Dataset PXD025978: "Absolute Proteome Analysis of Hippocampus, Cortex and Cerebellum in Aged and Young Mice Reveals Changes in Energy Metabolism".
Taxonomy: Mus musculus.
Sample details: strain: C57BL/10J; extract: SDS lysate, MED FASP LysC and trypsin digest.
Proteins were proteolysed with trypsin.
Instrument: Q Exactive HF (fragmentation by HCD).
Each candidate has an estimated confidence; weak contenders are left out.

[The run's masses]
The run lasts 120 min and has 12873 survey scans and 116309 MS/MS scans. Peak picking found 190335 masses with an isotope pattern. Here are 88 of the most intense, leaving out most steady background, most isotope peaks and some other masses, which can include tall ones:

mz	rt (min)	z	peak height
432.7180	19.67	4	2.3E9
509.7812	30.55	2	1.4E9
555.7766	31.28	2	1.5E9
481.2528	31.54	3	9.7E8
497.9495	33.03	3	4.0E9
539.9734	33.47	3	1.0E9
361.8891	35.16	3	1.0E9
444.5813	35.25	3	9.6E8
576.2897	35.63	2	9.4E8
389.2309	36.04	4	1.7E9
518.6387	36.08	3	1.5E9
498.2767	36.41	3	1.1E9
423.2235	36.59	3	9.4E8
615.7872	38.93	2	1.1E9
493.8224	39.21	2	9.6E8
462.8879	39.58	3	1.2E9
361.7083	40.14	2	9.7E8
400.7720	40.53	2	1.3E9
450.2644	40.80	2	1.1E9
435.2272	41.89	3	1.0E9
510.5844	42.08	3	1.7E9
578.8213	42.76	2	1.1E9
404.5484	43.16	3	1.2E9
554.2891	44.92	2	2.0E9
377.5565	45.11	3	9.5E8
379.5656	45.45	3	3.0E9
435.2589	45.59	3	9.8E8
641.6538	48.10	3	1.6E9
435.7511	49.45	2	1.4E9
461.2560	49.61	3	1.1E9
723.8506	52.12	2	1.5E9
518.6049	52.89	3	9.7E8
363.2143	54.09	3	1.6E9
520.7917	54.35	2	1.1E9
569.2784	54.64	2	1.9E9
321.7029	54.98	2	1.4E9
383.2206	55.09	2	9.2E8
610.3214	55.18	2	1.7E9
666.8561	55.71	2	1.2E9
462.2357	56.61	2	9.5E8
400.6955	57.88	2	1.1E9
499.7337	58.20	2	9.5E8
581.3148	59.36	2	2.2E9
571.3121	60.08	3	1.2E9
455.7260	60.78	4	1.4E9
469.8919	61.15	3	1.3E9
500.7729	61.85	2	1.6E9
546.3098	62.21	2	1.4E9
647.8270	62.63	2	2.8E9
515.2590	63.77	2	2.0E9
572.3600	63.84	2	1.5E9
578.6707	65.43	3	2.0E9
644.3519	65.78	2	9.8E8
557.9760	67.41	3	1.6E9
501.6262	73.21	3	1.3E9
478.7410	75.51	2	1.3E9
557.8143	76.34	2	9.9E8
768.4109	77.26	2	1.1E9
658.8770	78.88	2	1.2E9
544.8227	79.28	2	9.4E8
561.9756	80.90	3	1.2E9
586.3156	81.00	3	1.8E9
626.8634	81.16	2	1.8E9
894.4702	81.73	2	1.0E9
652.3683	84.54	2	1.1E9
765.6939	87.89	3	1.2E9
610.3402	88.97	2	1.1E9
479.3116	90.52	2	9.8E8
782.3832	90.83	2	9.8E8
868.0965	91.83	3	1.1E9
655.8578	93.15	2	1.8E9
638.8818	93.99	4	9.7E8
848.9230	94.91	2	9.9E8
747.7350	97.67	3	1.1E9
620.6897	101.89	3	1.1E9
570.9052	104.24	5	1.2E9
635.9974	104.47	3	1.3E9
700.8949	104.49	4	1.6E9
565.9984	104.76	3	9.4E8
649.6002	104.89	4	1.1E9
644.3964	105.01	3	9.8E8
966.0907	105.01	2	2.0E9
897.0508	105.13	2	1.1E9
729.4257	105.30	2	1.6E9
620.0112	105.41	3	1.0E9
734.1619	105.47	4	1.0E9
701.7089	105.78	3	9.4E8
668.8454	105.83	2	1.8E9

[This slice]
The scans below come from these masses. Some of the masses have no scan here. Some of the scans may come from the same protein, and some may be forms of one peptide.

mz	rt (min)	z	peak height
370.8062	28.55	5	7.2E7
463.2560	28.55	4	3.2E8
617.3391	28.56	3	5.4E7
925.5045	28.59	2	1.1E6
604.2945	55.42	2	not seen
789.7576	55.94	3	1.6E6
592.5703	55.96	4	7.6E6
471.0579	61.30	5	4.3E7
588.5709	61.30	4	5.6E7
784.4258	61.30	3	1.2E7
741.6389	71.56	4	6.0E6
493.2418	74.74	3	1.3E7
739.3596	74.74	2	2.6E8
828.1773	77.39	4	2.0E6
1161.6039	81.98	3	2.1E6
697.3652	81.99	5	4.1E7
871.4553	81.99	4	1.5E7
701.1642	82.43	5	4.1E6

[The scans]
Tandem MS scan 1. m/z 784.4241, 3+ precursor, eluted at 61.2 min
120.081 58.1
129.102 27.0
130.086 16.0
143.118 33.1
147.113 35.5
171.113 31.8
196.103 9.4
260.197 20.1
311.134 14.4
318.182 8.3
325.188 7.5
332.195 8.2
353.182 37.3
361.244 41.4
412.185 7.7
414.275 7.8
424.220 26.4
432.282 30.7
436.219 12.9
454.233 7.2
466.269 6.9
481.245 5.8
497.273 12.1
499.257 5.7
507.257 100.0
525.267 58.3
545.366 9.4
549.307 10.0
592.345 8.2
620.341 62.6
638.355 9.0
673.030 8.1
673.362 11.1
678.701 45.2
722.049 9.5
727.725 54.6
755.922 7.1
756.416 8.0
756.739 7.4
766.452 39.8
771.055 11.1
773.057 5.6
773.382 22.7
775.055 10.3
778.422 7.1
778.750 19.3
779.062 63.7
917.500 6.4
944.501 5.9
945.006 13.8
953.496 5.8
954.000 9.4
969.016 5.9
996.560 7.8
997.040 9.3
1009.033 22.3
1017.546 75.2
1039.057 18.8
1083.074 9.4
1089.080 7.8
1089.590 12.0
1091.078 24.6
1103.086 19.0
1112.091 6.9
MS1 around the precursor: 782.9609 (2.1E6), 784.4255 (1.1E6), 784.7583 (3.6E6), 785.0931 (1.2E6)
Interpretation: AVFPSIVGRPRHQGVMVGMGQK
P(correct): 0.90
Fragment matches: y1 at 147.113, y3 at 332.195, y18++ at 969.016, y19++ at 1017.546, y19+++ at 678.701, y20++ at 1091.078, y20+++ at 727.725, b2 at 171.113, b3 at 318.182, b18++ at 945.006, b20++ at 1039.057, b21++ at 1103.086, y1-H2O at 129.102, y1-NH3 at 130.086, y19-NH3++ at 1009.033, a2 at 143.118, precursor-H2O+++ at 778.422, precursor-NH3+++ at 778.750, imm. F at 120.081

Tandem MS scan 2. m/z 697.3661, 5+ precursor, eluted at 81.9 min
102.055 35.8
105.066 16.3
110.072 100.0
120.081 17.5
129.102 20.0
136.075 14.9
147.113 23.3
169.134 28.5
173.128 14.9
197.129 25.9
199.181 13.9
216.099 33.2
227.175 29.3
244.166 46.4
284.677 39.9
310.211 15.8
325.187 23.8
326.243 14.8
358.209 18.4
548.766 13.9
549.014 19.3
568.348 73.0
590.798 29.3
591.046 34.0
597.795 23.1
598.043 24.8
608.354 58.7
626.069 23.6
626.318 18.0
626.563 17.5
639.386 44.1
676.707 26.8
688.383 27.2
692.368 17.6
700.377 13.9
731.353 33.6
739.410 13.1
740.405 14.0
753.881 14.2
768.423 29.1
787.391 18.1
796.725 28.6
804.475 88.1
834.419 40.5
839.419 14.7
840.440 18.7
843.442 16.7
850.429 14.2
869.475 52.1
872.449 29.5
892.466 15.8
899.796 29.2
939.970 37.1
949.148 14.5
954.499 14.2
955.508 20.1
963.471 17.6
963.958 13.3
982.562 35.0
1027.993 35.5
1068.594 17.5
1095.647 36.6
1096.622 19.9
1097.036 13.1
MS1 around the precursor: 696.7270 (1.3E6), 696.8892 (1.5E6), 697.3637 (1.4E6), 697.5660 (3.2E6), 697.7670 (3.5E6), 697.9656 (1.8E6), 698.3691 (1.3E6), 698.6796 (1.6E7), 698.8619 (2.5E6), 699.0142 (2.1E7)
Interpretation: IWHHTFYNELRVAPEEHPMLLTEAPLNPK
P(correct): 0.90
Fragment matches: y1 at 147.113, y2 at 244.166, y3 at 358.209, y5 at 568.348, y5++ at 284.677, y6 at 639.386, y7 at 768.423, y8 at 869.475, y9 at 982.562, y10 at 1095.647, b13++ at 834.419, b19+++ at 796.725, y1-H2O at 129.102, internal PLN at 325.187, imm. E at 102.055, imm. H at 110.072, imm. F at 120.081, imm. Y at 136.075

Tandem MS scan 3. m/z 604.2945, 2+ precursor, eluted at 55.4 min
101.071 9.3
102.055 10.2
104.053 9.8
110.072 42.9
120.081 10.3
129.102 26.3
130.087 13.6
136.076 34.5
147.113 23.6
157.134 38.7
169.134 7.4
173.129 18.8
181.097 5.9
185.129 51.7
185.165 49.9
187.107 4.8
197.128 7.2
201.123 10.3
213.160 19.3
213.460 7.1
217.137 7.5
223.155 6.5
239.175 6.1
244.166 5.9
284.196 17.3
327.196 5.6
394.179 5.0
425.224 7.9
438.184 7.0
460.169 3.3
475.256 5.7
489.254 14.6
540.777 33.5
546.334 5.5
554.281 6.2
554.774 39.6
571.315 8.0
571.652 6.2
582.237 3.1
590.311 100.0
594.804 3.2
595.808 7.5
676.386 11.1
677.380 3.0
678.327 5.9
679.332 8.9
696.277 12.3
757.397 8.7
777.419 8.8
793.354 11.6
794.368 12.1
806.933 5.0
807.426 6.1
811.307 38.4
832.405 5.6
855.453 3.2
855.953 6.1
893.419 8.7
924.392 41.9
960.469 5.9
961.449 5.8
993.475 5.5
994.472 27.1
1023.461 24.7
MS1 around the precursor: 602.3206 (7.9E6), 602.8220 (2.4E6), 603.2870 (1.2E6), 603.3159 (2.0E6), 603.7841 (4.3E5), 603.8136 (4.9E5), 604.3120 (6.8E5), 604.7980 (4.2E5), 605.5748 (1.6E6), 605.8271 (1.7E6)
Interpretation: ALVIDNGSGMCK
P(correct): 0.99
Fragment matches: y1 at 147.113, y4 at 438.184, y6 at 582.237, y7 at 696.277, y8 at 811.307, y9 at 924.392, y10 at 1023.461, b2 at 185.129, b3 at 284.196, y1-H2O at 129.102, y1-NH3 at 130.087, a2 at 157.134, imm. M at 104.053

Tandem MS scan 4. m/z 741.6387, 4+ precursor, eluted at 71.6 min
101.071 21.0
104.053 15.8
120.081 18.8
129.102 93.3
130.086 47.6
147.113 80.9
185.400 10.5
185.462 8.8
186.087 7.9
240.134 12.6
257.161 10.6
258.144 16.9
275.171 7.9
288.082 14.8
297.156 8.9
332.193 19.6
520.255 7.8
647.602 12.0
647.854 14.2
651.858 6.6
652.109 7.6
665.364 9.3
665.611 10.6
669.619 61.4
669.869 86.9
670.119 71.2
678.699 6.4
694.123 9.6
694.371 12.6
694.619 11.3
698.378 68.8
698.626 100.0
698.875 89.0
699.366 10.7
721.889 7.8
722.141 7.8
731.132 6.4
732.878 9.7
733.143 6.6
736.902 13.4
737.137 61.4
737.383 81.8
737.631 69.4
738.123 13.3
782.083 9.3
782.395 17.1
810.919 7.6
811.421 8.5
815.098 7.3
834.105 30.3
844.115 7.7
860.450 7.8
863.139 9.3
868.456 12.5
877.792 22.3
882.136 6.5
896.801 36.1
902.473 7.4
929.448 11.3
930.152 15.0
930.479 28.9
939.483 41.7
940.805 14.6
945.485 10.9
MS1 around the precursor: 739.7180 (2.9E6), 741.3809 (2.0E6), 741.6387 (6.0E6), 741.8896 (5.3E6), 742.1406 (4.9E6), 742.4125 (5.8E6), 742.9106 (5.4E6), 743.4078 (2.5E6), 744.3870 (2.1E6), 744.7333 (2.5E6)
Interpretation: GDDAPRAVFPSIVGRPRHQGVMVGMGQK with an M+1 precursor
P(correct): 0.90
Fragment matches: y1 at 147.113, y2 at 275.171, y3 at 332.193, y5 at 520.255, y19+++ at 678.699, y25++++ at 669.619, y26++++ at 698.378, b3 at 288.082, b9 at 929.448, b23+++ at 815.098, b24+++ at 834.105, b25+++ at 877.792, b27+++ at 939.483, y1-H2O at 129.102, y1-NH3 at 130.086, y2-H2O at 257.161, y2-NH3 at 258.144, y15-NH3++ at 810.919, y16-NH3++ at 860.450, precursor-NH3++++ at 737.137, imm. Q at 101.071, imm. M at 104.053, imm. F at 120.081, y25++++ 13C at 669.869, y25++++ 13C2 at 670.119, y26++++ 13C at 698.626, y26++++ 13C2 at 698.875, precursor-NH3++++ 13C at 737.383, precursor-NH3++++ 13C2 at 737.631, y15-NH3++ 13C at 811.421

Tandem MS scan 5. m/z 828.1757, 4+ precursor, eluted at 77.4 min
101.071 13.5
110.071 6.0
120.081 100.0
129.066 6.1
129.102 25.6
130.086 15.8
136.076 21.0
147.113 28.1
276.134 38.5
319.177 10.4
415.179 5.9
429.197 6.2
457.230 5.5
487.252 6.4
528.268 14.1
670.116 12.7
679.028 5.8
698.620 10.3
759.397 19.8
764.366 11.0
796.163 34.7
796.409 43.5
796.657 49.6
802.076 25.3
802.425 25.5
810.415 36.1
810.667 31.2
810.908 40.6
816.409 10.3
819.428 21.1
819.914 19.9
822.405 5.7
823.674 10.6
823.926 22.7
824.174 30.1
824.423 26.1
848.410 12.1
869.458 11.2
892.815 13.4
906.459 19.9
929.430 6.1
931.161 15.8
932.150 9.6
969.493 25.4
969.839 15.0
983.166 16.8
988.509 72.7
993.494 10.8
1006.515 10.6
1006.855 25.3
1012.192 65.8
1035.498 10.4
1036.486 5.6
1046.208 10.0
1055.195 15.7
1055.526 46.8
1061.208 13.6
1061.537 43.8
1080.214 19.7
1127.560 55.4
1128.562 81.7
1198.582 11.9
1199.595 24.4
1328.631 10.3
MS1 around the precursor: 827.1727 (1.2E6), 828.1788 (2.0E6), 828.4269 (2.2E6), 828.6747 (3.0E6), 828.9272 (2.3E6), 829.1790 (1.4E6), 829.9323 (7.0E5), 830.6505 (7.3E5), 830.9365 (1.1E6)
Interpretation: AGFAGDDAPRAVFPSIVGRPRHQ(deam)GVMVGMGQK
P(correct): 0.70
Other candidates: AGFAGDDAPRAVFPSIVGR(cit)PRHQGVMVGMGQK 0.10; AGFAGDDAPRAVFPSIVGRPR(cit)HQGVMVGMGQK 0.05
Fragment matches (best match): y1 at 147.113, y9 at 906.459, y10 at 1035.498, y15++ at 819.914, y16++ at 869.458, y19+++ at 679.028, y25+++ at 892.815, y26+++ at 931.161, y28+++ at 988.509, y29+++ at 1012.192, y29++++ at 759.397, y30+++ at 1061.208, y30++++ at 796.163, y31+++ at 1080.214, y31++++ at 810.415, b2 at 129.066, b3 at 276.134, b12 at 1128.562, b23+++ at 802.076, b29+++ at 993.494, b31+++ at 1055.195, y1-H2O at 129.102, y1-NH3 at 130.086, a2 at 101.071, precursor-H2O++++ at 823.674, precursor-NH3++++ at 823.926, imm. H at 110.071, imm. F at 120.081, y30++++ 13C at 796.409, y30++++ 13C2 at 796.657, y31++++ 13C at 810.667, precursor-NH3++++ 13C at 824.174, precursor-NH3++++ 13C2 at 824.423, b31+++ 13C at 1055.526, y30+++ 13C at 1061.537

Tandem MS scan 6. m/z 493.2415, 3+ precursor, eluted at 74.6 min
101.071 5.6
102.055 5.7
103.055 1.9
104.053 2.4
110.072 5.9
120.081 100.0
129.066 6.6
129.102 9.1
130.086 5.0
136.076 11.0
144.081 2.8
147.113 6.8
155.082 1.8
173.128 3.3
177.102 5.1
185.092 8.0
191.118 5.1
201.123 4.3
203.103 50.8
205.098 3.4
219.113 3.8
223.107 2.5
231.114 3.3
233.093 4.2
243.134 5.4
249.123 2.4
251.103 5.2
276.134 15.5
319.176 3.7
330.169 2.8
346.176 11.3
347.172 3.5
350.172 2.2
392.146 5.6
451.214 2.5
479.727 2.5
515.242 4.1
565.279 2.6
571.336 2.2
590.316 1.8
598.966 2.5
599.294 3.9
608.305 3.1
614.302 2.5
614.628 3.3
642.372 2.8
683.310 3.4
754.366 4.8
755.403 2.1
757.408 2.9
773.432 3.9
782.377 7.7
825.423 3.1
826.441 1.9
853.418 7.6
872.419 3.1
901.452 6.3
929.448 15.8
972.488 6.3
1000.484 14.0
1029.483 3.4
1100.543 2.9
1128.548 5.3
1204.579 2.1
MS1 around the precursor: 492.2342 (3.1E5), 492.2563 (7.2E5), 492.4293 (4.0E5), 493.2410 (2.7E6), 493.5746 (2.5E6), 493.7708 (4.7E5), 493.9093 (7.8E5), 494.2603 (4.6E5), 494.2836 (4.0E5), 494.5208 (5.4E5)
Interpretation: AGFAGDDAPRAVFPS
P(correct): 0.99
Fragment matches: y2 at 203.103, y3 at 350.172, y7 at 773.432, b2 at 129.066, b3 at 276.134, b4 at 347.172, b10++ at 479.727, b11 at 1029.483, b11++ at 515.242, b12 at 1128.548, y2-H2O at 185.092, a2 at 101.071, a4 at 319.176, a12 at 1100.543, internal GF-CO at 177.102, internal FA-CO at 191.118, internal GF at 205.098, internal FA at 219.113, internal PRAVF at 571.336, imm. F at 120.081

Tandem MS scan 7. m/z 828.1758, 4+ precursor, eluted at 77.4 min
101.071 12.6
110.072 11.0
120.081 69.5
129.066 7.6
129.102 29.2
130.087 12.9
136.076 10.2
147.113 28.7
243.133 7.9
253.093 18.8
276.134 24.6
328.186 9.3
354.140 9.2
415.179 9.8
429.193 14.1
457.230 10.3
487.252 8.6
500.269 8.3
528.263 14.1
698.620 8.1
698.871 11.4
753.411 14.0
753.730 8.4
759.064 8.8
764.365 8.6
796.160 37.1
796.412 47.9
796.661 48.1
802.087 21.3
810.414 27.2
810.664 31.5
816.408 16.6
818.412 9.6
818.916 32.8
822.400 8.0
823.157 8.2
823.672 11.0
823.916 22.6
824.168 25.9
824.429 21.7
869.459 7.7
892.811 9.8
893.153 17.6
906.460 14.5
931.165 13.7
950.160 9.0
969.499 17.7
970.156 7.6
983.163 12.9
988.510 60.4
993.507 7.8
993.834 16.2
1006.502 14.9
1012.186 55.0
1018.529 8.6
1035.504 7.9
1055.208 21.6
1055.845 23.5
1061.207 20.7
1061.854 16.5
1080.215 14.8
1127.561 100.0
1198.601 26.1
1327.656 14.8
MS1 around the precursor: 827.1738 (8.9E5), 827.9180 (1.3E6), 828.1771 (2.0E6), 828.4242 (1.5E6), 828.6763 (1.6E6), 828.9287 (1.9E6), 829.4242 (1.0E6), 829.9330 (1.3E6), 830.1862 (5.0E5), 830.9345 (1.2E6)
Interpretation: AGFAGDDAPRAVFPSIVGRPRHQ(deam)GVMVGMGQK
P(correct): 0.80
Fragment matches: y1 at 147.113, y9 at 906.460, y10 at 1035.504, y16++ at 869.459, y18++ at 969.499, y25+++ at 892.811, y26+++ at 931.165, y28+++ at 988.510, y29+++ at 1012.186, y30+++ at 1061.207, y30++++ at 796.160, y31+++ at 1080.215, y31++++ at 810.414, b2 at 129.066, b3 at 276.134, b22+++ at 759.064, b23+++ at 802.087, b29+++ at 993.507, b31+++ at 1055.208, y1-H2O at 129.102, y1-NH3 at 130.087, a2 at 101.071, precursor-H2O++++ at 823.672, precursor-NH3++++ at 823.916, imm. H at 110.072, imm. F at 120.081, y30++++ 13C at 796.412, y30++++ 13C2 at 796.661, y31++++ 13C at 810.664, precursor-NH3++++ 13C at 824.168, y25+++ 13C at 893.153, b29+++ 13C at 993.834

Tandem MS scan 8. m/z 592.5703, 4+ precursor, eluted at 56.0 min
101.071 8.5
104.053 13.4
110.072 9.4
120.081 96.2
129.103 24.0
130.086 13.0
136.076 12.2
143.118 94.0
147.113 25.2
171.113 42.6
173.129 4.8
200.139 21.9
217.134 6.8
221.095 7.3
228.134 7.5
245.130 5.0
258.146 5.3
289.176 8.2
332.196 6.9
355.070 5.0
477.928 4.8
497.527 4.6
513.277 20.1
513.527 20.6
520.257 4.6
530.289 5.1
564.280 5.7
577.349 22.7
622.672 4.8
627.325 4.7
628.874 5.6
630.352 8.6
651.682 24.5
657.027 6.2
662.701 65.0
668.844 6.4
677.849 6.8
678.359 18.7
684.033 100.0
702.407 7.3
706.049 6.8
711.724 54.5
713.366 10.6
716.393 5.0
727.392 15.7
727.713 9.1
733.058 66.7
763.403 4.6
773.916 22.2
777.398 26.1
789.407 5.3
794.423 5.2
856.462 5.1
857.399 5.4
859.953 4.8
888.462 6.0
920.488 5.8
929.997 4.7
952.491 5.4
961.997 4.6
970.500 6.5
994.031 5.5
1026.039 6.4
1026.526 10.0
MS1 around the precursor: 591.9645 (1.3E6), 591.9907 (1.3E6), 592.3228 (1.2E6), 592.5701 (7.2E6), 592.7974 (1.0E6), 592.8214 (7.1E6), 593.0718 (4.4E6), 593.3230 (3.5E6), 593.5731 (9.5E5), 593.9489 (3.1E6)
Against scan 1, this peptide measures about 16.00 Da heavier. Recurring here: that scan's b2, y1 and y3. Shifted by that mass, divided by the ion's charge: that scan's y19+++ to 684.033, y20+++ to 733.058.
Interpretation: AVFPSIVGRPRHQGVM(ox)VGMGQK
P(correct): 0.85
Fragment matches: y1 at 147.113, y3 at 332.196, y5 at 520.257, y17+++ at 622.672, y18+++ at 651.682, y19+++ at 684.033, y19++++ at 513.277, y20+++ at 733.058, b2 at 171.113, y1-H2O at 129.103, y1-NH3 at 130.086, y2-NH3 at 258.146, a2 at 143.118, internal FP-CO at 217.134, internal FP at 245.130, imm. Q at 101.071, imm. M at 104.053, imm. H at 110.072, imm. F at 120.081, y19++++ 13C at 513.527

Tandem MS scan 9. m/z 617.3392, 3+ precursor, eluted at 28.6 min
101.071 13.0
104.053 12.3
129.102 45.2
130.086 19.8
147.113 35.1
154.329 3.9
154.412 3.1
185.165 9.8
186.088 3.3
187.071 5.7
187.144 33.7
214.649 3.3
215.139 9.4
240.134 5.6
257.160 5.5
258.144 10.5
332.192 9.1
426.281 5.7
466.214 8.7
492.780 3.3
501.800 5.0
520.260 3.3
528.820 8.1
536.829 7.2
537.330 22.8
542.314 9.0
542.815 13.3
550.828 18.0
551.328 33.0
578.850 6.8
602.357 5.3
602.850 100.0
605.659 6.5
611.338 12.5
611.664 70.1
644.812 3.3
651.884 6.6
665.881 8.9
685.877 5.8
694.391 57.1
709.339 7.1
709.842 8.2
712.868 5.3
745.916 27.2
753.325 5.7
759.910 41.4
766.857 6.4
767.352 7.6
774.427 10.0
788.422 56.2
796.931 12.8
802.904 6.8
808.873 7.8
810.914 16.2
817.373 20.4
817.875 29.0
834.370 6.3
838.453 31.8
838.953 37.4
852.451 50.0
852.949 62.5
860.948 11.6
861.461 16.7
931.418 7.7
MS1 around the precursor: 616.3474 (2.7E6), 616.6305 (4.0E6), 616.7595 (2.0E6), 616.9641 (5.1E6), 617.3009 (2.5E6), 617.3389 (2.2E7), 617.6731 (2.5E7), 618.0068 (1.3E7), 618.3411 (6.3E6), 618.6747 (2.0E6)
Relative to scan 1, this peptide measures about 501.25 Da lighter. Recurring here: scan 1's y1 and y3. Moved by the same mass, divided by the ion's charge: that scan's b18++ to 694.391 (b13++ here), b20++ to 788.422 (b15++ here), b21++ to 852.451 (b16++ here).
Interpretation: IVGRPRHQGVMVGMGQK
P(correct): 0.85
Fragment matches: y1 at 147.113, y3 at 332.192, y5 at 520.260, y13++ at 712.868, b4 at 426.281, b10++ at 550.828, b12++ at 665.881, b13++ at 694.391, b14++ at 759.910, b15++ at 788.422, b16++ at 852.451, y1-H2O at 129.102, y1-NH3 at 130.086, y2-H2O at 257.160, y2-NH3 at 258.144, y15-NH3++ at 810.914, b9-NH3++ at 492.780, b10-NH3++ at 542.314, b13-NH3++ at 685.877, a2 at 185.165, precursor-H2O+++ at 611.338, precursor-NH3+++ at 611.664, internal QG at 186.088, imm. Q at 101.071, imm. M at 104.053, b16++ 13C at 852.949

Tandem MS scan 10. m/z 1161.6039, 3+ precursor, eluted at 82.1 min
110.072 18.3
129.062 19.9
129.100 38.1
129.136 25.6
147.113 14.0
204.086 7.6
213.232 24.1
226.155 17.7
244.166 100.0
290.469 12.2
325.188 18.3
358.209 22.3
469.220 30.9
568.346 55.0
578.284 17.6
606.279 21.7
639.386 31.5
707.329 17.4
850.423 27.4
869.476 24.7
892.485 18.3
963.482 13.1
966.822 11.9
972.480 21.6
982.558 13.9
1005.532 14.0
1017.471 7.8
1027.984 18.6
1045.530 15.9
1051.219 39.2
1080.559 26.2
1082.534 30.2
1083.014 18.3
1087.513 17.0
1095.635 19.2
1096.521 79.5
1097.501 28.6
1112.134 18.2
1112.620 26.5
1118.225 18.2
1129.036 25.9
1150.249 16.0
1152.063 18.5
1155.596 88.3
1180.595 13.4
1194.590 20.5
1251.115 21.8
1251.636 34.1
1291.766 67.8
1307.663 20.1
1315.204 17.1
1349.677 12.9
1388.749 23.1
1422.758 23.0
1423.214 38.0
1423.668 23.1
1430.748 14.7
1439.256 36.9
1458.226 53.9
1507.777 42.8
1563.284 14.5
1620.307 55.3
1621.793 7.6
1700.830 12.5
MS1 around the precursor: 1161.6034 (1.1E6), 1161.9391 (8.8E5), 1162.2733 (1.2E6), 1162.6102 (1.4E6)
The same neutral mass as scan 2, in a different charge state and at about the same time. Shared peaks include that scan's y1, y2, y3, y5, y6, y8, y9 and y10.
Interpretation: IWHHTFYNELRVAPEEHPMLLTEAPLNPK
P(correct): 0.90
Fragment matches: y1 at 147.113, y2 at 244.166, y3 at 358.209, y5 at 568.346, y6 at 639.386, y8 at 869.476, y9 at 982.558, y10 at 1095.635, b18++ at 1129.036, b19++ at 1194.590, b20++ at 1251.115, b21++ at 1307.663, b24++ at 1458.226, b26++ at 1563.284, b27++ at 1620.307, y2-H2O at 226.155, b9-NH3++ at 606.279, b22-NH3++ at 1349.677, precursor-H2O+++ at 1155.596, internal PLN at 325.188, imm. H at 110.072

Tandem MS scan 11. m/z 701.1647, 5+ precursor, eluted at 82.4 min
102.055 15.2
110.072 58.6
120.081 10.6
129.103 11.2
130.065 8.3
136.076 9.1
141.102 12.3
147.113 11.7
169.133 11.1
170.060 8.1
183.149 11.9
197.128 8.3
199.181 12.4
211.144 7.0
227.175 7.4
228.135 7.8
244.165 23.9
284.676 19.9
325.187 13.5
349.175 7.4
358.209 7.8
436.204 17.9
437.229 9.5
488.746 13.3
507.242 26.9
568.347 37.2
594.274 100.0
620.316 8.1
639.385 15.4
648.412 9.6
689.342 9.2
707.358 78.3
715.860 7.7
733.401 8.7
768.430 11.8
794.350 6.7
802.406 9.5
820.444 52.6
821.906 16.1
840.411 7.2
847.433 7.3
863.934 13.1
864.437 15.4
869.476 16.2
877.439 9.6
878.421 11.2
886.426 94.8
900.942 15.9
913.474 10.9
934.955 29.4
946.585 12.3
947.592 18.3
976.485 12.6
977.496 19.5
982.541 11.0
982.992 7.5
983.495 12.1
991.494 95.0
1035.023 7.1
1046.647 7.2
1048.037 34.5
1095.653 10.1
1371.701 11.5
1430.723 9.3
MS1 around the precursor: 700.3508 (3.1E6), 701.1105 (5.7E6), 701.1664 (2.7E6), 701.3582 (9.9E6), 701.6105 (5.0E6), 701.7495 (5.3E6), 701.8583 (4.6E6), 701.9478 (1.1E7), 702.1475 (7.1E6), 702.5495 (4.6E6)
Interpretation: IWHHTFYNELRVAPEEHPM(ox)LLTEAPLNPK with an M+3 precursor
P(correct): 0.65
Other candidates: IWHHTFYNELRVAPEEH(ox)PMLLTEAPLNPK with an M+3 precursor 0.05; IWHH(ox)TFYNELRVAPEEHPMLLTEAPLNPK with an M+3 precursor 0.05; IWHHTFYNELRVAPEEHP(ox)MLLTEAPLNPK with an M+3 precursor 0.05
Fragment matches (best match): y1 at 147.113, y2 at 244.165, y3 at 358.209, y5 at 568.347, y5++ at 284.676, y6 at 639.385, y7 at 768.430, y8 at 869.476, y10 at 1095.653, b3 at 437.229, b21+++ at 877.439, y1-H2O at 129.103, internal PLN at 325.187, imm. E at 102.055, imm. H at 110.072, imm. F at 120.081, imm. Y at 136.076

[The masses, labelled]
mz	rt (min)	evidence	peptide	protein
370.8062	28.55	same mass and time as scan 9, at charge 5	IVGRPRHQGVMVGMGQK	Actg1 (or a close relative)
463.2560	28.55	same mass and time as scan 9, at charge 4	IVGRPRHQGVMVGMGQK	Actg1 (or a close relative)
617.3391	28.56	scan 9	IVGRPRHQGVMVGMGQK	Actg1 (or a close relative)
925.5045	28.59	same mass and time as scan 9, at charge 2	IVGRPRHQGVMVGMGQK	Actg1 (or a close relative)
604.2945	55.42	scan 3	ALVIDNGSGMCK	Actg1
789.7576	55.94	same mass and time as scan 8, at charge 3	AVFPSIVGRPRHQGVM(ox)VGMGQK	Actg1 (or a close relative)
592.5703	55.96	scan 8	AVFPSIVGRPRHQGVM(ox)VGMGQK	Actg1 (or a close relative)
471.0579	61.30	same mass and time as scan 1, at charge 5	AVFPSIVGRPRHQGVMVGMGQK	Actg1 (or a close relative)
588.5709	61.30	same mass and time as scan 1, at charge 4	AVFPSIVGRPRHQGVMVGMGQK	Actg1 (or a close relative)
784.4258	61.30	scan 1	AVFPSIVGRPRHQGVMVGMGQK	Actg1 (or a close relative)
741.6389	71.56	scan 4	GDDAPRAVFPSIVGRPRHQGVMVGMGQK with an M+1 precursor	Actg1 (or a close relative)
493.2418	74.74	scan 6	AGFAGDDAPRAVFPS	Actg1 (or a close relative)
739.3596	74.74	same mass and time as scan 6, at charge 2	AGFAGDDAPRAVFPS	Actg1 (or a close relative)
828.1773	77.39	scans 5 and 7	AGFAGDDAPRAVFPSIVGRPRHQ(deam)GVMVGMGQK (uncertain)	Actg1 (or a close relative), if the peptide is right
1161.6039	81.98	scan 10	IWHHTFYNELRVAPEEHPMLLTEAPLNPK	a variant or close relative of Actg1
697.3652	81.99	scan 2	IWHHTFYNELRVAPEEHPMLLTEAPLNPK	a variant or close relative of Actg1
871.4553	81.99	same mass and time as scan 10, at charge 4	IWHHTFYNELRVAPEEHPMLLTEAPLNPK	a variant or close relative of Actg1
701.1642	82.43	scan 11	IWHHTFYNELRVAPEEHPM(ox)LLTEAPLNPK with an M+3 precursor (uncertain)	a variant or close relative of Actg1, if the peptide is right

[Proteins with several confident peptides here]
- Scans 1, 2, 3, 4, 5, 6, 8, 9 and 10: 7 peptides of Actin, cytoplasmic 2 (Actg1, P63260) or of its close relatives. Scans 7 and 11 may belong here too.